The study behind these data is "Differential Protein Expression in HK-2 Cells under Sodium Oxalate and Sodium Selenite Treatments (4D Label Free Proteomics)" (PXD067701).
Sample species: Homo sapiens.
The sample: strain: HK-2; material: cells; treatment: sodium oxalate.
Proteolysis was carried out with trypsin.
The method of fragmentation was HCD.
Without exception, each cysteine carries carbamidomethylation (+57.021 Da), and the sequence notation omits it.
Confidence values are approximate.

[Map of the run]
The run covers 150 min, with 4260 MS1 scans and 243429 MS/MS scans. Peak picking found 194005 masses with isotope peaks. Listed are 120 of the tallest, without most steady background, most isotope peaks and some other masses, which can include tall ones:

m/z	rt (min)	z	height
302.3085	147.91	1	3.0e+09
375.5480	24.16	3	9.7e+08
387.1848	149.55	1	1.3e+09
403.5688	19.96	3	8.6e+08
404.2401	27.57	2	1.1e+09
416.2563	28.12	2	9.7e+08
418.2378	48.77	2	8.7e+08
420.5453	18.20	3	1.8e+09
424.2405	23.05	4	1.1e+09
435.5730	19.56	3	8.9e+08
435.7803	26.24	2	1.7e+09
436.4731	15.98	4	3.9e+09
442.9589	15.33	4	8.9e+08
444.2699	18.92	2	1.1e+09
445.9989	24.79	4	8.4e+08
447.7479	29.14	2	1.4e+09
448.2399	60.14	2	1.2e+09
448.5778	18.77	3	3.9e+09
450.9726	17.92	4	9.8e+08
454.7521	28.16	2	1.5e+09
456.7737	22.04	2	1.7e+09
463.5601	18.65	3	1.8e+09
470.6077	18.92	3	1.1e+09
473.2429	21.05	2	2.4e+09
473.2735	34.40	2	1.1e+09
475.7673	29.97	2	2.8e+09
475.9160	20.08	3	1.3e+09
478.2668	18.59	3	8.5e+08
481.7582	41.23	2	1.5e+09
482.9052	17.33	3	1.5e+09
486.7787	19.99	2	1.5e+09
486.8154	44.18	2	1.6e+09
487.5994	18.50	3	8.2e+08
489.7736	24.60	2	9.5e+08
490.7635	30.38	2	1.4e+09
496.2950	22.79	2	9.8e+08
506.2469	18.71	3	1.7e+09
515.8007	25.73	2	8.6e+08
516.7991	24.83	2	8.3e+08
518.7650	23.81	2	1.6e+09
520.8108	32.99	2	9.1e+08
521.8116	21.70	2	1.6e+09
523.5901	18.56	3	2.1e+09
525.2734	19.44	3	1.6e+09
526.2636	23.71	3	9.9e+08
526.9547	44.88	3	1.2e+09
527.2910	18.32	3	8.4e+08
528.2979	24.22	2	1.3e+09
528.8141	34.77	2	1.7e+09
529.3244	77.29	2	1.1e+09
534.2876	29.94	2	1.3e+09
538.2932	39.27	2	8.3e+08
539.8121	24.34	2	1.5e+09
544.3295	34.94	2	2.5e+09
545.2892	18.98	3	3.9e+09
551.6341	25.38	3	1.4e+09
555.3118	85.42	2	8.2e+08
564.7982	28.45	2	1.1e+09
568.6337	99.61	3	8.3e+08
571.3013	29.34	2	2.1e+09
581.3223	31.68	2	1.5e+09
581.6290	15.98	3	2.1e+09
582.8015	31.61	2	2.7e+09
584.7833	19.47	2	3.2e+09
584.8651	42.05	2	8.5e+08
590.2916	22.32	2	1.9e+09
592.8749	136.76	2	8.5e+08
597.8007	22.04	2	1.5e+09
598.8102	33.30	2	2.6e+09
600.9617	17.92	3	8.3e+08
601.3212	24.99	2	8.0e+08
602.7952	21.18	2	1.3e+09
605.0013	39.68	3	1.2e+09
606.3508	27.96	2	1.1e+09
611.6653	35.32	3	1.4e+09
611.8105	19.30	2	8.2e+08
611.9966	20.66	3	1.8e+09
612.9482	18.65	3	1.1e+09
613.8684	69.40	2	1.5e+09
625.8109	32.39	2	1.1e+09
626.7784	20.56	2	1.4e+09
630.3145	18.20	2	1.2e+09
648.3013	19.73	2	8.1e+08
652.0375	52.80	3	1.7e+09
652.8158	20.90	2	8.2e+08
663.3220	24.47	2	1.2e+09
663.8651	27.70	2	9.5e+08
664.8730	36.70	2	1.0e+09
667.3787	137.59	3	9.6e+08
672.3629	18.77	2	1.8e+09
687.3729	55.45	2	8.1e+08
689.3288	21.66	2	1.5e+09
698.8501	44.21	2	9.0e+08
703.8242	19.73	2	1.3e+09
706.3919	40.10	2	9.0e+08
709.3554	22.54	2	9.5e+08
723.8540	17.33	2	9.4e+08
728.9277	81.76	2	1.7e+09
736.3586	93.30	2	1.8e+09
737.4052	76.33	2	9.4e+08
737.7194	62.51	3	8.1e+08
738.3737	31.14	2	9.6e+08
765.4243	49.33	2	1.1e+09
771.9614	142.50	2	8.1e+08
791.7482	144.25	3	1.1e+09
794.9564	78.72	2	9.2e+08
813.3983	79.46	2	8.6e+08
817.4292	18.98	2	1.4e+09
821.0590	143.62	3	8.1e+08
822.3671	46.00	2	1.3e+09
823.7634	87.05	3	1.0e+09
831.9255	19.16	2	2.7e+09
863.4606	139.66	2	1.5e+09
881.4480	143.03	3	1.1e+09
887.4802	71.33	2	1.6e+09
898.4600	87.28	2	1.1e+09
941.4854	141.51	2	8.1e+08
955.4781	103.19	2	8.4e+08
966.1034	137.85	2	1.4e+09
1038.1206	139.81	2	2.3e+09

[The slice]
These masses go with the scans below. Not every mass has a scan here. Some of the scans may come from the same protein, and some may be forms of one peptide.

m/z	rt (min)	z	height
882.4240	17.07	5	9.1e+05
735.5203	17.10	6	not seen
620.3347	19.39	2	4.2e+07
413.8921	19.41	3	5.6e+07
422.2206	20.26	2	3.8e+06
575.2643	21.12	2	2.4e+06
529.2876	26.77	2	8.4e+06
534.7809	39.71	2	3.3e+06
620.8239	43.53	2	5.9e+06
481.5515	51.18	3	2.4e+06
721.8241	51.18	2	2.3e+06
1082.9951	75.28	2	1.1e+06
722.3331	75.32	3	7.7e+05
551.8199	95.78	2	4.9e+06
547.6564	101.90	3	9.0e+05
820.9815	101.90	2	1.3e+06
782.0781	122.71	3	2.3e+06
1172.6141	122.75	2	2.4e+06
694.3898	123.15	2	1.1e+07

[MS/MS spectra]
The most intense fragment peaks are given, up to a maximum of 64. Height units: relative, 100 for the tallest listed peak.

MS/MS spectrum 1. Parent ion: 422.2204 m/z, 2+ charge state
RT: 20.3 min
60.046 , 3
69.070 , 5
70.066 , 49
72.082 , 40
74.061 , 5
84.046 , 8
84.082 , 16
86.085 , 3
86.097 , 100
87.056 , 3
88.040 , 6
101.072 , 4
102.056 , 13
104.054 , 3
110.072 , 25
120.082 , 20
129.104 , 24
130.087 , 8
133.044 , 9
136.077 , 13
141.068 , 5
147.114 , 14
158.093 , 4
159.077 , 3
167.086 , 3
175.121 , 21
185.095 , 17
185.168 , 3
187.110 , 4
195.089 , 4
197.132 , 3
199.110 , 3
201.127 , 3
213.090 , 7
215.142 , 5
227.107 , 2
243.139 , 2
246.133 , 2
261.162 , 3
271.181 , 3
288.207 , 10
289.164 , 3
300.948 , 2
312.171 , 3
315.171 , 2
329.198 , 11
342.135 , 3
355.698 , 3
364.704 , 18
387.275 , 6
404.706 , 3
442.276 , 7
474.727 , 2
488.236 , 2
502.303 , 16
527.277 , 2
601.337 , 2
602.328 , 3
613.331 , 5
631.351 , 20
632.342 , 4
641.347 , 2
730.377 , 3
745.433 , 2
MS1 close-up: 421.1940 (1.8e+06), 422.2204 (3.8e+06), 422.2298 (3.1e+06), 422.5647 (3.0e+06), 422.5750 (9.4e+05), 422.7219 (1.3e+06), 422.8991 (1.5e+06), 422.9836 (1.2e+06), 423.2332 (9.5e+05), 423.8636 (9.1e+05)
Peptide matches:
- DPEDVIR: very high
Protein: Myosin regulatory light chain 12A (MYL12A, P19105) (or a close relative)
Fragment ions: 70.07 is imm P | 72.08 is imm V | 84.05 is imm E-H2O | 86.10 is imm L/I | 88.04 is a1 | 102.06 is imm E | 158.09 is y1-NH3 | 175.12 is y1 | 185.10 is a2 | 199.11 is int PE-CO | 213.09 is b2 | 227.11 is int PE | 243.14 is y4-NH3 2+ | 271.18 is y2-NH3 | 288.21 is y2 | 342.14 is b3 | 355.70 is y6-H2O 2+ | 364.70 is y6 2+ | 387.28 is y3 | 502.30 is y4 | 613.33 is y5-H2O | 631.35 is y5

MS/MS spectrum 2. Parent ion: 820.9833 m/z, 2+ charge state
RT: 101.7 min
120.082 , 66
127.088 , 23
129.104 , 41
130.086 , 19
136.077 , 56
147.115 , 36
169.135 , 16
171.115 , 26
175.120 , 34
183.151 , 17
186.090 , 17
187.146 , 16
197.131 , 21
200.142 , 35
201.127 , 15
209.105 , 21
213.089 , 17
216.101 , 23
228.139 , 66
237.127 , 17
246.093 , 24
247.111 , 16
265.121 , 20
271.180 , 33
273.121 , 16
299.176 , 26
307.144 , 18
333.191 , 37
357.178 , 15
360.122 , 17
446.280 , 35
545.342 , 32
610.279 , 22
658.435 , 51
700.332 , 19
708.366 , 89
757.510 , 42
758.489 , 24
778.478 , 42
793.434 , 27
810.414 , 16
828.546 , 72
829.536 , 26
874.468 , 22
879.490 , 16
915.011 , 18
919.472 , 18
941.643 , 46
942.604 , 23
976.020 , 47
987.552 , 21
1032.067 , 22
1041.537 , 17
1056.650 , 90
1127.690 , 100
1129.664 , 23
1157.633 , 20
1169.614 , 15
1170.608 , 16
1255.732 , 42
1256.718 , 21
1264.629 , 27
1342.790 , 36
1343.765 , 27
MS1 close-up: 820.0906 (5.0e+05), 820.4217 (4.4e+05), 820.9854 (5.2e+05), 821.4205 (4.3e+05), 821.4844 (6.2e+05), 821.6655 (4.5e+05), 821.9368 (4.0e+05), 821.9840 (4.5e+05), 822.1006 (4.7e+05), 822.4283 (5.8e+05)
Peptide matches:
- IGGASQADLAVLVISAR: very high
Protein: Eukaryotic peptide chain release factor GTP-binding subunit ERF3A (GSPT1, P15170) (or a close relative)
Fragment ions: 171.12 is b2 | 175.12 is y1 | 186.09 is int GGA | 200.14 is a3 | 216.10 is int GAS | 228.14 is b3 | 271.18 is a4 | 273.12 is int GGAS | 299.18 is b4 | 333.19 is y3 | 446.28 is y4 | 545.34 is y5 | 658.44 is y6 | 700.33 is b8 | 757.51 is y7 | 828.55 is y8 | 941.64 is y9 | 1056.65 is y10 | 1127.69 is y11 | 1255.73 is y12 | 1342.79 is y13

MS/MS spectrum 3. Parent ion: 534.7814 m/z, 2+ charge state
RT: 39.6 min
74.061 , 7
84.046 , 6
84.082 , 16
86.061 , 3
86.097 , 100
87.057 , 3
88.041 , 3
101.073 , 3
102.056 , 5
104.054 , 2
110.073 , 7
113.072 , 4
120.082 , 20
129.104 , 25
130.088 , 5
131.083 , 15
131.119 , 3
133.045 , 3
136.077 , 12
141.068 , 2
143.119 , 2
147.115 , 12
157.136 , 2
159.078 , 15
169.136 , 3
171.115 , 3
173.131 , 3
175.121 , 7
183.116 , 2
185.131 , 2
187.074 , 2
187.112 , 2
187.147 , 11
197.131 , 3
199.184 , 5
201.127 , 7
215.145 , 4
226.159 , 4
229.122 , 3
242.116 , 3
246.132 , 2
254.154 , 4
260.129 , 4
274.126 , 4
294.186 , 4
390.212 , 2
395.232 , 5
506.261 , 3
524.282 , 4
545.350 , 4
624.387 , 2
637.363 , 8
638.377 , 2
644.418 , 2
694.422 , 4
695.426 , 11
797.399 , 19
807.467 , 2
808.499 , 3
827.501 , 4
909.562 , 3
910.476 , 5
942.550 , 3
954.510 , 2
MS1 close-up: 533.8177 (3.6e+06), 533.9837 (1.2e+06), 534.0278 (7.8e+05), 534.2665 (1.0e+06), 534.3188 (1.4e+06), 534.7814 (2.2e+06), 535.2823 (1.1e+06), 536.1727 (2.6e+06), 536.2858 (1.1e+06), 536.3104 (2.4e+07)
Peptide matches:
- GTICLETFK: very high
Protein: Eukaryotic peptide chain release factor GTP-binding subunit ERF3A (GSPT1, P15170) (or a close relative)
Fragment ions: 74.06 is imm T | 84.05 is imm E-H2O | 84.08 is imm K-NH3 | 86.10 is imm L/I | 102.06 is imm E | 120.08 is imm F | 129.10 is y1-H2O | 130.09 is y1-NH3 | 131.08 is a2 | 133.05 is imm C(cam) | 141.07 is b2-H2O | 147.12 is y1 | 159.08 is b2 | 246.13 is int IC-CO | 254.15 is b3-H2O | 274.13 is int IC | 294.19 is y2 | 395.23 is y3 | 506.26 is y8 2+ | 524.28 is y4 | 637.36 is y5 | 797.40 is y6 | 910.48 is y7

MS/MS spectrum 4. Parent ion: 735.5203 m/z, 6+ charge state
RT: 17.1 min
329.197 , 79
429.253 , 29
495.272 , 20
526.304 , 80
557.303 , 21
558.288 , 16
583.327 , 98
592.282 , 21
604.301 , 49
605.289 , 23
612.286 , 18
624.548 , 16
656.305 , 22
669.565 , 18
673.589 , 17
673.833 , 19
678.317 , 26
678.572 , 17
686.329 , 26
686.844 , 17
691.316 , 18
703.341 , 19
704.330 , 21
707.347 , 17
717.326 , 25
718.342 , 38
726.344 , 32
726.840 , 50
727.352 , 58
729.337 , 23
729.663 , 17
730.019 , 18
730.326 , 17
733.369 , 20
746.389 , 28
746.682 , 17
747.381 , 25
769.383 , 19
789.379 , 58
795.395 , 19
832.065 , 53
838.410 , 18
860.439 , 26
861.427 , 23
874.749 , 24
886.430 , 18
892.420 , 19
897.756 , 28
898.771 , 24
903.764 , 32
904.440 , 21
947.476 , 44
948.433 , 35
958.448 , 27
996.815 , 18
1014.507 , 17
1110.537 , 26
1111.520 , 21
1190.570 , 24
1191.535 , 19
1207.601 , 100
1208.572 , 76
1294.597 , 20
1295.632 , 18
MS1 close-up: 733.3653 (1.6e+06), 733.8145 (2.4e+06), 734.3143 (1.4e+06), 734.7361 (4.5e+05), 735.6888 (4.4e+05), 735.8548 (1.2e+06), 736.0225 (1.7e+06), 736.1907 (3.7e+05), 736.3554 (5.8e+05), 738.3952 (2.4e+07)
Peptide matches:
- KQPHGGQQKPSYGSGYQSHQGQQQSYNQSPYSNYGPPQGK: high
Protein: Interleukin enhancer-binding factor 3 (ILF3, Q12906)
Fragment ions: 429.25 is y4 | 495.27 is b9 2+ | 526.30 is y5 | 583.33 is y6 | 604.30 is y11 2+ | 605.29 is int PHGGQQ | 703.34 is y13-NH3 2+ | 733.37 is b7 | 746.39 is y7 | 746.68 is b21 3+ | 769.38 is b15 2+ | 789.38 is b22 3+ | 832.07 is b23 3+ | 860.44 is y8 | 861.43 is b8 | 874.75 is b24 3+ | 903.76 is b25 3+ | 947.48 is y9 | 958.45 is b18 2+ | 1110.54 is y10 | 1190.57 is y11-NH3 | 1207.60 is y11 | 1294.60 is y12

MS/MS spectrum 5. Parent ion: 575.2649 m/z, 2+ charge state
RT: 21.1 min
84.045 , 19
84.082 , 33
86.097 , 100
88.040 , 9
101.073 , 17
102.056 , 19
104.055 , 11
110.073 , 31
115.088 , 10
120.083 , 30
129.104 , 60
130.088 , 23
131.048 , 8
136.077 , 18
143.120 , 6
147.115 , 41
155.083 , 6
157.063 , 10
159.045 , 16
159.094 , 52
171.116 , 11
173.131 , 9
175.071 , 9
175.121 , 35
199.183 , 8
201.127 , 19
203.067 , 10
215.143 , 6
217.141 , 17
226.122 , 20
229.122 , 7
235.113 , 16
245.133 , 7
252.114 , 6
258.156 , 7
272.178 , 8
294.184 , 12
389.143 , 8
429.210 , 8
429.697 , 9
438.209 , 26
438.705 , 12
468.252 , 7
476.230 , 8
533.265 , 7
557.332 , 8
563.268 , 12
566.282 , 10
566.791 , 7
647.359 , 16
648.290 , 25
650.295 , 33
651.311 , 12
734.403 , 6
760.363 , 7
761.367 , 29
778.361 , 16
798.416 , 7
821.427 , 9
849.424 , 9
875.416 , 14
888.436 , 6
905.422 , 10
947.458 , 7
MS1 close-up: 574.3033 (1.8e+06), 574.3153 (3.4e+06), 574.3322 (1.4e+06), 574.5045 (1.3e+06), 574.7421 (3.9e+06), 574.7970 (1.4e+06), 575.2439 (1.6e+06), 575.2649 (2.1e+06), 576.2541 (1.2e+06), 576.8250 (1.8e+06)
Peptide matches:
- SDWIDEQEK: very high
Protein: Interleukin enhancer-binding factor 3 (ILF3, Q12906)
Fragment ions: 84.05 is imm E-H2O | 84.08 is imm K-NH3 | 86.10 is imm L/I | 88.04 is imm D | 101.07 is imm Q | 102.06 is imm E | 129.10 is y1-H2O | 130.09 is y1-NH3 | 147.12 is y1 | 159.09 is imm W | 175.07 is a2 | 203.07 is b2 | 389.14 is b3 | 533.27 is y4 | 648.29 is y5 | 761.37 is y6 | 947.46 is y7

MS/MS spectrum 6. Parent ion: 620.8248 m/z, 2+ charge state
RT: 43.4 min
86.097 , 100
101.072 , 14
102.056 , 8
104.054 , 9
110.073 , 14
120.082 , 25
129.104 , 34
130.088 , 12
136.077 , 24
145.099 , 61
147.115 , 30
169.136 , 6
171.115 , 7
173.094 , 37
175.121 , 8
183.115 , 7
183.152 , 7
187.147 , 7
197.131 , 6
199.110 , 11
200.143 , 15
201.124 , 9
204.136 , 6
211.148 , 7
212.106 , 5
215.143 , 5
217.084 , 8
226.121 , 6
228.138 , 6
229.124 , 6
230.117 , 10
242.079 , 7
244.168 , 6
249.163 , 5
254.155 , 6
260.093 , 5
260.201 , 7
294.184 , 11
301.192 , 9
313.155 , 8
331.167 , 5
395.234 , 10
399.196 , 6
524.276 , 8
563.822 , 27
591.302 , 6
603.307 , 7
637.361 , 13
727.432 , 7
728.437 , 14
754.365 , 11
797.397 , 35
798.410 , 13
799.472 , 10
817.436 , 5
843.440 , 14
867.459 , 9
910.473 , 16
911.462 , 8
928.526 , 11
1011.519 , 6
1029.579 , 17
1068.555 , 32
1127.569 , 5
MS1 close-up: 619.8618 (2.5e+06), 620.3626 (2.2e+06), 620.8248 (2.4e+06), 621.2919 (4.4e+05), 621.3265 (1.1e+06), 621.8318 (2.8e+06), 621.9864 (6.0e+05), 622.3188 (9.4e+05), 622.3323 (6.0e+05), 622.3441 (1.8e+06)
Against scan 3, the neutral mass is about 172.09 Da heavier. Shared peaks include that scan's y1, y2, y3, y4, y5, y6 and y7. Moved by the same mass: that scan's b2 to 331.17 (b4 here).
Peptide matches:
- TAGTICLETFK: very high
Protein: Eukaryotic peptide chain release factor GTP-binding subunit ERF3A (GSPT1, P15170) (or a close relative)
Fragment ions: 86.10 is imm L/I | 102.06 is imm E | 120.08 is imm F | 129.10 is y1-H2O | 130.09 is y1-NH3 | 145.10 is a2 | 147.12 is y1 | 173.09 is b2 | 187.15 is int TI-CO | 197.13 is int TI-H2O | 212.11 is b3-H2O | 215.14 is int TI | 230.12 is b3 | 294.18 is y2 | 313.16 is b4-H2O | 331.17 is b4 | 395.23 is y3 | 399.20 is y6 2+ | 524.28 is y4 | 637.36 is y5 | 797.40 is y6 | 910.47 is y7 | 1011.52 is y8 | 1068.56 is y9

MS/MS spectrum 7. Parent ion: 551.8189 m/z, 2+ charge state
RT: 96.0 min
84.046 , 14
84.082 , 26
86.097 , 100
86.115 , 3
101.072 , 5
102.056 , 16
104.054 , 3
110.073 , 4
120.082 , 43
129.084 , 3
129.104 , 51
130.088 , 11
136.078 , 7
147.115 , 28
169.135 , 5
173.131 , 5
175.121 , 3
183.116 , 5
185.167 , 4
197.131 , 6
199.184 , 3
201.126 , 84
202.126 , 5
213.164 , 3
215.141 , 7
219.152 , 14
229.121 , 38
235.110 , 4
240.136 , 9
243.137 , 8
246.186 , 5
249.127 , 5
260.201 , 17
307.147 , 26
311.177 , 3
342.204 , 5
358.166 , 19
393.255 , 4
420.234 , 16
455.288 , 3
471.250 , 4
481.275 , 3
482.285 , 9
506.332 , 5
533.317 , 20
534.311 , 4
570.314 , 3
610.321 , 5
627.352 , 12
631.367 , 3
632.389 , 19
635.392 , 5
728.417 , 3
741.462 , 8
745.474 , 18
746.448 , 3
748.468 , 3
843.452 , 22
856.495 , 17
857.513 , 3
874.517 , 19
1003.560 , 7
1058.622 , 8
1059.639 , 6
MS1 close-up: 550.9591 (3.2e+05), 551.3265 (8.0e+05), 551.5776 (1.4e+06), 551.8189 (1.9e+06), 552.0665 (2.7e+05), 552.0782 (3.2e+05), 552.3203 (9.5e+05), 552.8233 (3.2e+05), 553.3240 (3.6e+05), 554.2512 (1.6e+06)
Peptide matches:
- DLELVLLCK: very high
Protein: Interleukin enhancer-binding factor 3 (ILF3, Q12906)
Fragment ions: 84.05 is imm E-H2O | 84.08 is imm K-NH3 | 86.10 is imm L/I | 102.06 is imm E | 129.10 is y1-H2O | 130.09 is y1-NH3 | 147.12 is y1 | 185.17 is int LV-CO | 201.13 is a2 | 213.16 is int LV | 215.14 is int LE-CO | 229.12 is b2 | 243.14 is int LE | 307.15 is y2 | 342.20 is int ELV | 358.17 is b3 | 420.23 is y3 | 471.25 is b4 | 533.32 is y4 | 570.31 is b5 | 632.39 is y5 | 745.47 is y6 | 874.52 is y7

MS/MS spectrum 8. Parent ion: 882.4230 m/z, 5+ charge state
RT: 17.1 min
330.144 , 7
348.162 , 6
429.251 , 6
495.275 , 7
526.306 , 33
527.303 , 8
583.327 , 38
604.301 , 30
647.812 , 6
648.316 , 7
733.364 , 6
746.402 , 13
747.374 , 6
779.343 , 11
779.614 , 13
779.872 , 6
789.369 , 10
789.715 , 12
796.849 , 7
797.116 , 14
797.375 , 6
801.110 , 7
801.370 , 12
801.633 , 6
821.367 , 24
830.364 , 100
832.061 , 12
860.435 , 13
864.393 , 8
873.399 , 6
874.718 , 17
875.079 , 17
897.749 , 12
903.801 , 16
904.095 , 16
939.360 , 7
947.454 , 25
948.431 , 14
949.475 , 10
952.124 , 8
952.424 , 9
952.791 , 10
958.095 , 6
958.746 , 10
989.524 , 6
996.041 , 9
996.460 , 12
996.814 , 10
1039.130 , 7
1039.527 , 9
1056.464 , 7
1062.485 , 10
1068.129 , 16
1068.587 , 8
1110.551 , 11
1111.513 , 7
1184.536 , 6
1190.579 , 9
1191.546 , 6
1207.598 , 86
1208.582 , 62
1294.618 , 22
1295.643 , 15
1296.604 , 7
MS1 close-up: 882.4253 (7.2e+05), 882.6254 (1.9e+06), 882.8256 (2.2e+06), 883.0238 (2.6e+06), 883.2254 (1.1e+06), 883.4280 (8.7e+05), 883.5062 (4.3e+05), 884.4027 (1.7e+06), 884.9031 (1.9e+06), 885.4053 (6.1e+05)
The same neutral mass as scan 4, at another charge and at about the same time. Shared peaks include that scan's y6, y7, y8, y9, y10, y11, y11 2+ and y12.
Peptide matches:
- KQPHGGQQKPSYGSGYQSHQGQQQSYNQSPYSNYGPPQGK: high
Protein: Interleukin enhancer-binding factor 3 (ILF3, Q12906)
Fragment ions: 330.14 is int NQS | 348.16 is int PSY | 429.25 is y4 | 495.28 is b9 2+ | 526.31 is y5 | 583.33 is y6 | 604.30 is y11 2+ | 647.81 is y12 2+ | 648.32 is y12 2+ isotope | 733.36 is b7 | 746.40 is y7 | 789.37 is b22 3+ | 832.06 is b23 3+ | 860.44 is y8 | 947.45 is y9 | 949.48 is b18-H2O 2+ | 958.10 is b26 3+ | 989.52 is b9 | 1068.59 is b10-H2O | 1110.55 is y10 | 1190.58 is y11-NH3 | 1207.60 is y11 | 1294.62 is y12

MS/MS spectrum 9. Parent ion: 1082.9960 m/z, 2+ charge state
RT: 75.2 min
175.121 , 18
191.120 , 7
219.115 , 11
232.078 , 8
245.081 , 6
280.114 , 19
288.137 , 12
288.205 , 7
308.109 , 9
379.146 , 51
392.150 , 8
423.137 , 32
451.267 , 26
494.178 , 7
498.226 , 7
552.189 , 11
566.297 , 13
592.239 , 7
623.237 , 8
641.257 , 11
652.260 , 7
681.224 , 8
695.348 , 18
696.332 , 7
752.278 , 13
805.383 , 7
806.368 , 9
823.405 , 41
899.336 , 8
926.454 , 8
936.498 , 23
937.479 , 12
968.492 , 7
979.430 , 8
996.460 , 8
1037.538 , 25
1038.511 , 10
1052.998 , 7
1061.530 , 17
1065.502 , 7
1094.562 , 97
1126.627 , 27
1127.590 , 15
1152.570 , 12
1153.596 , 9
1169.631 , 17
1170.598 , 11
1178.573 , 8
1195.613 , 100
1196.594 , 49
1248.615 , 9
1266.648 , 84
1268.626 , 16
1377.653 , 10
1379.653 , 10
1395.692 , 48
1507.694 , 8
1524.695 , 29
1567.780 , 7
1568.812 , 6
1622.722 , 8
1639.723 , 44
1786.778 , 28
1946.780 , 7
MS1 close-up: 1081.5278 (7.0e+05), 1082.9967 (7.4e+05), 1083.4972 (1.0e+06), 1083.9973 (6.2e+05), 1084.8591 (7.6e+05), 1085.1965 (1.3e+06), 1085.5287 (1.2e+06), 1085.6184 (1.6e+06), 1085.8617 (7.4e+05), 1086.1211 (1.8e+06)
Peptide matches:
- FACFDEEATGTIQEDYLR: very high
Protein: Myosin regulatory light chain 12A (MYL12A, P19105) (or a close relative)
Fragment ions: 175.12 is y1 | 191.12 is a2 | 219.12 is b2 | 232.08 is int AC | 245.08 is int DE | 280.11 is int CF-CO | 288.21 is y2 | 308.11 is int CF | 379.15 is b3 | 392.15 is int FDE | 423.14 is int CFD | 451.27 is y3 | 494.18 is int ACFD | 566.30 is y4 | 623.24 is b5-H2O | 641.26 is b5 | 695.35 is y5 | 752.28 is b6-H2O | 805.38 is y6-H2O | 806.37 is y6-NH3 | 823.41 is y6 | 899.34 is b7 | 936.50 is y7 | 1037.54 is y8 | 1094.56 is y9 | 1178.57 is y10-NH3 | 1195.61 is y10 | 1248.62 is y11-H2O | 1266.65 is y11 | 1395.69 is y12 | 1507.69 is y13-NH3 | 1622.72 is y14-NH3

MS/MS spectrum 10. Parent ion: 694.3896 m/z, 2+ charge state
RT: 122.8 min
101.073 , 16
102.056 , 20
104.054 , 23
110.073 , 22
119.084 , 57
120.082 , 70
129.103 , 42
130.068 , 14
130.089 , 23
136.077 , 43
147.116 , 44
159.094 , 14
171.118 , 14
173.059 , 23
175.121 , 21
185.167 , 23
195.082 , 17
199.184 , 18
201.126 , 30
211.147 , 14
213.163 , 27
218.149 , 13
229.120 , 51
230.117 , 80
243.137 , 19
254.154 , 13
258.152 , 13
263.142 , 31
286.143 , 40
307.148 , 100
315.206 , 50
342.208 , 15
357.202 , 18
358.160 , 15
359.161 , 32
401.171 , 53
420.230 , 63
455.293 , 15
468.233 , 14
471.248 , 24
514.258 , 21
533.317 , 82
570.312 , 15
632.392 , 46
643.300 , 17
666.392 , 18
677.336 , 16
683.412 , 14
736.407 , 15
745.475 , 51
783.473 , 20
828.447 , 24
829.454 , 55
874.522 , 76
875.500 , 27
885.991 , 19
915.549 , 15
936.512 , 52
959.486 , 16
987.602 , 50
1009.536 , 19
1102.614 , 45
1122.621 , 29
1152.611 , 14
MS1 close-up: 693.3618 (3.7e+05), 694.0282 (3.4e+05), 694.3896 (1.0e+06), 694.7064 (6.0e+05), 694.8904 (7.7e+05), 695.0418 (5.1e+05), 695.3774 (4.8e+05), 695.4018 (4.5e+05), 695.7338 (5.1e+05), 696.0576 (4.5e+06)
Compared with scan 7, the neutral mass is about 285.14 Da heavier. Shared peaks include that scan's y1, y2, y3, y4, y5, y6 and y7. Shifted by that mass: that scan's b2 to 514.26 (b5 here), b3 to 643.30 (b6 here).
Peptide matches:
- GDLDLELVLLCK: very high
Protein: Interleukin enhancer-binding factor 3 (ILF3, Q12906)
Fragment ions: 102.06 is imm E | 129.10 is y1-H2O | 130.09 is y1-NH3 | 147.12 is y1 | 173.06 is b2 | 258.15 is a3 | 286.14 is b3 | 307.15 is y2 | 342.21 is int LDL | 401.17 is b4 | 420.23 is y3 | 455.29 is int LELV | 471.25 is int LDLE | 514.26 is b5 | 533.32 is y4 | 632.39 is y5 | 643.30 is b6 | 745.48 is y6 | 874.52 is y7 | 987.60 is y8 | 1102.61 is y9

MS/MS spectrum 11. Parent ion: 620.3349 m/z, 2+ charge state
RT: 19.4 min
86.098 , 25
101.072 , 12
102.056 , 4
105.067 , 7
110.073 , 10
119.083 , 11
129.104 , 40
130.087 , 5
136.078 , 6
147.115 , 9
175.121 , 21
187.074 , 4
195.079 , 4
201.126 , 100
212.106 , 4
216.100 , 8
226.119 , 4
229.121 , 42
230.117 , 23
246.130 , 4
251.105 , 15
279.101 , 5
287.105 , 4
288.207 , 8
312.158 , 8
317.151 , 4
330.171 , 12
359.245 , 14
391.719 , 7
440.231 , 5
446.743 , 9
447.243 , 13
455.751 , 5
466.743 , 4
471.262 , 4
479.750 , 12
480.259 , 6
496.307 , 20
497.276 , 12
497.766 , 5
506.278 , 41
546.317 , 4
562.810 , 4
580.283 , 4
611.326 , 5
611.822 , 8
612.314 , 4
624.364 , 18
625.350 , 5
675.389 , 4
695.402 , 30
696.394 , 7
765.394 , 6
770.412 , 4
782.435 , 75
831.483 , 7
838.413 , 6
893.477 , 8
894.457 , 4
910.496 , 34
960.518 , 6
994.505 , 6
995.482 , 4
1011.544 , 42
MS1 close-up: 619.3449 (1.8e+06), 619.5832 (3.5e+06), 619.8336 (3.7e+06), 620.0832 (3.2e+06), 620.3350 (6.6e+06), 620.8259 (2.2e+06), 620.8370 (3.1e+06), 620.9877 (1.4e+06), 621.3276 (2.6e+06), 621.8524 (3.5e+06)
Peptide matches:
- DITQSAQHALR: very high
Protein: Interleukin enhancer-binding factor 3 (ILF3, Q12906)
Fragment ions: 86.10 is imm L/I | 101.07 is imm Q | 110.07 is imm H | 175.12 is y1 | 201.13 is a2 | 212.11 is int TQ-H2O | 216.10 is int QS | 229.12 is b2 | 230.12 is int TQ | 288.21 is y2 | 312.16 is b3-H2O | 317.15 is int TQS | 330.17 is b3 | 359.25 is y3 | 391.72 is y7 2+ | 446.74 is y8-H2O 2+ | 447.24 is y8-NH3 2+ | 455.75 is y8 2+ | 496.31 is y4 | 497.77 is y9-NH3 2+ | 506.28 is y9 2+ | 611.33 is prec-H2O 2+ | 611.82 is prec-NH3 2+ | 624.36 is y5 | 695.40 is y6 | 782.44 is y7 | 893.48 is y8-NH3 | 910.50 is y8 | 1011.54 is y9

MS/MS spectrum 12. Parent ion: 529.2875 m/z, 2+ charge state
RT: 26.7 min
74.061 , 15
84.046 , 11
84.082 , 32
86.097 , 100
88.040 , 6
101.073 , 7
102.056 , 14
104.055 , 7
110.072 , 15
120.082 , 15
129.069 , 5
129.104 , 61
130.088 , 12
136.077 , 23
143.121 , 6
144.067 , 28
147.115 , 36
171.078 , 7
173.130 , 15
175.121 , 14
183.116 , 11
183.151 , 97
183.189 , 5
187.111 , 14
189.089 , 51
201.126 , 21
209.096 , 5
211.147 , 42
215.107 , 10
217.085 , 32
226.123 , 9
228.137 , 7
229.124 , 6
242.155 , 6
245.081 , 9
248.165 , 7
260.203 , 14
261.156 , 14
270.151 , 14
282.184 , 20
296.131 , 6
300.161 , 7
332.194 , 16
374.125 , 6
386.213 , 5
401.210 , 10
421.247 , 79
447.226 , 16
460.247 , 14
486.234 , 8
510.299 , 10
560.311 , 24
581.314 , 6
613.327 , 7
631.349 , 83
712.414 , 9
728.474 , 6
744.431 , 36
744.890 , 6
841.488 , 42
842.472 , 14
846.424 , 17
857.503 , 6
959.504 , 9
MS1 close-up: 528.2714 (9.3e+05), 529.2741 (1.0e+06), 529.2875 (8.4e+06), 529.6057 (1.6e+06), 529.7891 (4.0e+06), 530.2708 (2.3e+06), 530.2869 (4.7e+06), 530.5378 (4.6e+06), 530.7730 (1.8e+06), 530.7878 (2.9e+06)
Peptide matches:
- DTPLALDANK: very high
Protein: Interleukin enhancer-binding factor 3 (ILF3, Q12906)
Fragment ions: 74.06 is imm T | 84.08 is imm K-NH3 | 86.10 is imm L/I | 88.04 is a1 | 129.10 is y1-H2O | 130.09 is y1-NH3 | 147.12 is y1 | 183.15 is int PL-CO | 189.09 is a2 | 211.15 is int PL | 217.09 is b2 | 261.16 is y2 | 282.18 is int PLA | 296.13 is b3-H2O | 300.16 is int ALD | 332.19 is y3 | 421.25 is y8 2+ | 447.23 is y4 | 510.30 is int PLALD | 560.31 is y5 | 631.35 is y6 | 744.43 is y7 | 841.49 is y8

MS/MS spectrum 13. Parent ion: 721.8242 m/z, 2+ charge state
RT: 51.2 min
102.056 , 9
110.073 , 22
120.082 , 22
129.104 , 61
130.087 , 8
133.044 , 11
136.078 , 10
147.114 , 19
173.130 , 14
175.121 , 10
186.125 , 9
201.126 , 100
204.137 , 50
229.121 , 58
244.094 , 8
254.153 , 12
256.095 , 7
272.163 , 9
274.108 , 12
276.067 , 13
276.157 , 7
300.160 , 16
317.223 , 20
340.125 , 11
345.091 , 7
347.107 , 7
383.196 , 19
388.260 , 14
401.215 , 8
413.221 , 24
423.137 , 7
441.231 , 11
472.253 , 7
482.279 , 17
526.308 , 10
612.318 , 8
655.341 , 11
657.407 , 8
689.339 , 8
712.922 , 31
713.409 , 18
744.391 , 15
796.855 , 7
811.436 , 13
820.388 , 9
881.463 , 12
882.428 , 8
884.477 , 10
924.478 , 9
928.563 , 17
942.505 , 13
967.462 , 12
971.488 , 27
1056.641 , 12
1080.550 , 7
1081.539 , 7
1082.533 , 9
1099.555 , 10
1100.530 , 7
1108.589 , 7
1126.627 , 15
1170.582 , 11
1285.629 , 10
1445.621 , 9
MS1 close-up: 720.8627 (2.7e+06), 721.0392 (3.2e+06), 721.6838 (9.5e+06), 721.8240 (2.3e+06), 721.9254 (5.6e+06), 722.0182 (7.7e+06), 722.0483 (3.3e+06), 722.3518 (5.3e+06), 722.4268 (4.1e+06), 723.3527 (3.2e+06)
Peptide matches:
- DCSLFMFGSHNK: high
Protein: Ribosome production factor 2 homolog (RPF2, Q9H7B2)
Fragment ions: 110.07 is imm H | 120.08 is imm F | 129.10 is y1-H2O | 130.09 is y1-NH3 | 133.04 is imm C(cam) | 147.11 is y1 | 276.07 is b2 | 345.09 is b3-H2O | 689.34 is y6 | 820.39 is y7 | 967.46 is y8 | 1080.55 is y9

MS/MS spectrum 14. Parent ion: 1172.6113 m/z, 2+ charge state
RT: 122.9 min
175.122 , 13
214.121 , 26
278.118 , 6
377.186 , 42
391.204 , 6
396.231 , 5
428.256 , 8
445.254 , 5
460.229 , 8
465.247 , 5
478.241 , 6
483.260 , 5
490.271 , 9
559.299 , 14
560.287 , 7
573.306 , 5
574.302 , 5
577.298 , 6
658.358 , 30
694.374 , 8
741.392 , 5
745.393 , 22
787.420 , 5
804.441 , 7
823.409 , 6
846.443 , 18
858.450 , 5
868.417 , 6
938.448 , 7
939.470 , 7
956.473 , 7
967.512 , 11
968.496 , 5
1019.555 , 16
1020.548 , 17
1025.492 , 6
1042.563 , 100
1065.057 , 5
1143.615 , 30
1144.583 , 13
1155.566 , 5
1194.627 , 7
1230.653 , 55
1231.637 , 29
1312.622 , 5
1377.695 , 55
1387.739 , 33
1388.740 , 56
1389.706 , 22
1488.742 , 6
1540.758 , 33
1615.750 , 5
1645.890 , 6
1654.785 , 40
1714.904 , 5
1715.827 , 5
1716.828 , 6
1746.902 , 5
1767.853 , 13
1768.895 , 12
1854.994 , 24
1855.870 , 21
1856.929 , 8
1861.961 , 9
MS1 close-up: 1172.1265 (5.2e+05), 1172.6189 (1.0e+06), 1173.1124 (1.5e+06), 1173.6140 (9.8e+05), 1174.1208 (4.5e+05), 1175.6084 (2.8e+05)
Peptide matches:
- LNGVLMEVEEREVLQDSLDR: high
Protein: NBPF family member NBPF10 (NBPF10, Q6P3W6) (or a close relative)
Fragment ions: 175.12 is y1 | 490.27 is y4 | 741.39 is b13-NH3 2+ | 846.44 is y7 | 967.51 is b9-H2O | 968.50 is b9-NH3 | 1230.65 is y10 | 1488.74 is y12 | 1716.83 is y14

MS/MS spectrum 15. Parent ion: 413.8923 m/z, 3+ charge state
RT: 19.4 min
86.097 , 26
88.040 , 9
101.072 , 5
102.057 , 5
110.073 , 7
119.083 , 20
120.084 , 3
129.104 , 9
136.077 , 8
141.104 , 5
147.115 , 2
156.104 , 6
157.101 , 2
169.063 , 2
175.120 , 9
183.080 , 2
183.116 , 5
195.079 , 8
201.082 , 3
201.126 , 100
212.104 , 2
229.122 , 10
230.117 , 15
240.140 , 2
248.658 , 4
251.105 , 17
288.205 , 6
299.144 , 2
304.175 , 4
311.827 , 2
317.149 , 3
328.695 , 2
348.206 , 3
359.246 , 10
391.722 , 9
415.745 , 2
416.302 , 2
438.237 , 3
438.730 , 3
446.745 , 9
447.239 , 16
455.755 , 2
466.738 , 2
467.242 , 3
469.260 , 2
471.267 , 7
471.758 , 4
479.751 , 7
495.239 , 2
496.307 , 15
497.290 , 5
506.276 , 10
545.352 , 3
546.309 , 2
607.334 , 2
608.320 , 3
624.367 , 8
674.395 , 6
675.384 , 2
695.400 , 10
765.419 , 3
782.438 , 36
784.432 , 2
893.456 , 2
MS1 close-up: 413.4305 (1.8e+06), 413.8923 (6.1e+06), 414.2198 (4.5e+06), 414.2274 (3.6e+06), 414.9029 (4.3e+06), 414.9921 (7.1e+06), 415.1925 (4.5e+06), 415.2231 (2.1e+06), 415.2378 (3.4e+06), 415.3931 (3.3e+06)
Same neutral mass as scan 11, at another charge and at about the same time. Recurring here: that scan's y3, y4, y5, y6, y7, y7 2+, y8 2+ and y9 2+.
Peptide matches:
- DITQSAQHALR: very high
Protein: Interleukin enhancer-binding factor 3 (ILF3, Q12906)
Fragment ions: 86.10 is imm L/I | 88.04 is a1 | 101.07 is imm Q | 110.07 is imm H | 175.12 is y1 | 201.13 is a2 | 212.10 is int TQ-H2O | 229.12 is b2 | 230.12 is int TQ | 240.14 is y4-NH3 2+ | 248.66 is y4 2+ | 288.21 is y2 | 304.18 is y5-NH3 2+ | 317.15 is int TQS | 348.21 is y6 2+ | 359.25 is y3 | 391.72 is y7 2+ | 446.75 is y8-H2O 2+ | 447.24 is y8-NH3 2+ | 455.76 is y8 2+ | 496.31 is y4 | 506.28 is y9 2+ | 607.33 is y5-NH3 | 624.37 is y5 | 695.40 is y6 | 765.42 is y7-NH3 | 782.44 is y7 | 893.46 is y8-NH3

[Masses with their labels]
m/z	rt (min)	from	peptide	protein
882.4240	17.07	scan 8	KQPHGGQQKPSYGSGYQSHQGQQQSYNQSPYSNYGPPQGK	ILF3
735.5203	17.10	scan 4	KQPHGGQQKPSYGSGYQSHQGQQQSYNQSPYSNYGPPQGK	ILF3
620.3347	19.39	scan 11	DITQSAQHALR	ILF3
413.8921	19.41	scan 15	DITQSAQHALR	ILF3
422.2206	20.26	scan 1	DPEDVIR	MYL12A (or a close relative)
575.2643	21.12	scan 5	SDWIDEQEK	ILF3
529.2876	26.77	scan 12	DTPLALDANK	ILF3
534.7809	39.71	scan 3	GTICLETFK	GSPT1 (or a close relative)
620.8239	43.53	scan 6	TAGTICLETFK	GSPT1 (or a close relative)
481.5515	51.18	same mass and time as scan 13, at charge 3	DCSLFMFGSHNK	RPF2
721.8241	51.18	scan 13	DCSLFMFGSHNK	RPF2
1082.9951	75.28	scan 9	FACFDEEATGTIQEDYLR	MYL12A (or a close relative)
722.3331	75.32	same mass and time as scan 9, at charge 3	FACFDEEATGTIQEDYLR	MYL12A (or a close relative)
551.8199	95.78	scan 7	DLELVLLCK	ILF3
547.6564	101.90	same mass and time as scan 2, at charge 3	IGGASQADLAVLVISAR	GSPT1 (or a close relative)
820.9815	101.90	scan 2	IGGASQADLAVLVISAR	GSPT1 (or a close relative)
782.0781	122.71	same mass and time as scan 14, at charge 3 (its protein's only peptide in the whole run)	LNGVLMEVEEREVLQDSLDR	NBPF10 (or a close relative) (rests on one peptide)
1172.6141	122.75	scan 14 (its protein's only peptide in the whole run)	LNGVLMEVEEREVLQDSLDR	NBPF10 (or a close relative) (rests on one peptide)
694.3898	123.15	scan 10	GDLDLELVLLCK	ILF3

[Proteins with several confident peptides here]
- Scans 1 and 9: 2 peptides of Myosin regulatory light chain 12A (MYL12A, P19105). These scans cover residues 97-103 and 106-123 of its 171 residues. Each could also come from a close relative.
- Scans 2, 3 and 6: 3 peptides of Eukaryotic peptide chain release factor GTP-binding subunit ERF3A (GSPT1, P15170). These scans cover residues 170-186 and 459-469 of its 499 residues. Each could also come from a close relative.
- Scans 4, 5, 7, 8, 10, 11, 12 and 15: 6 peptides of Interleukin enhancer-binding factor 3 (ILF3, Q12906). These scans cover residues 46-54, 106-117, 313-323, 591-600 and 734-773 of its 894 residues.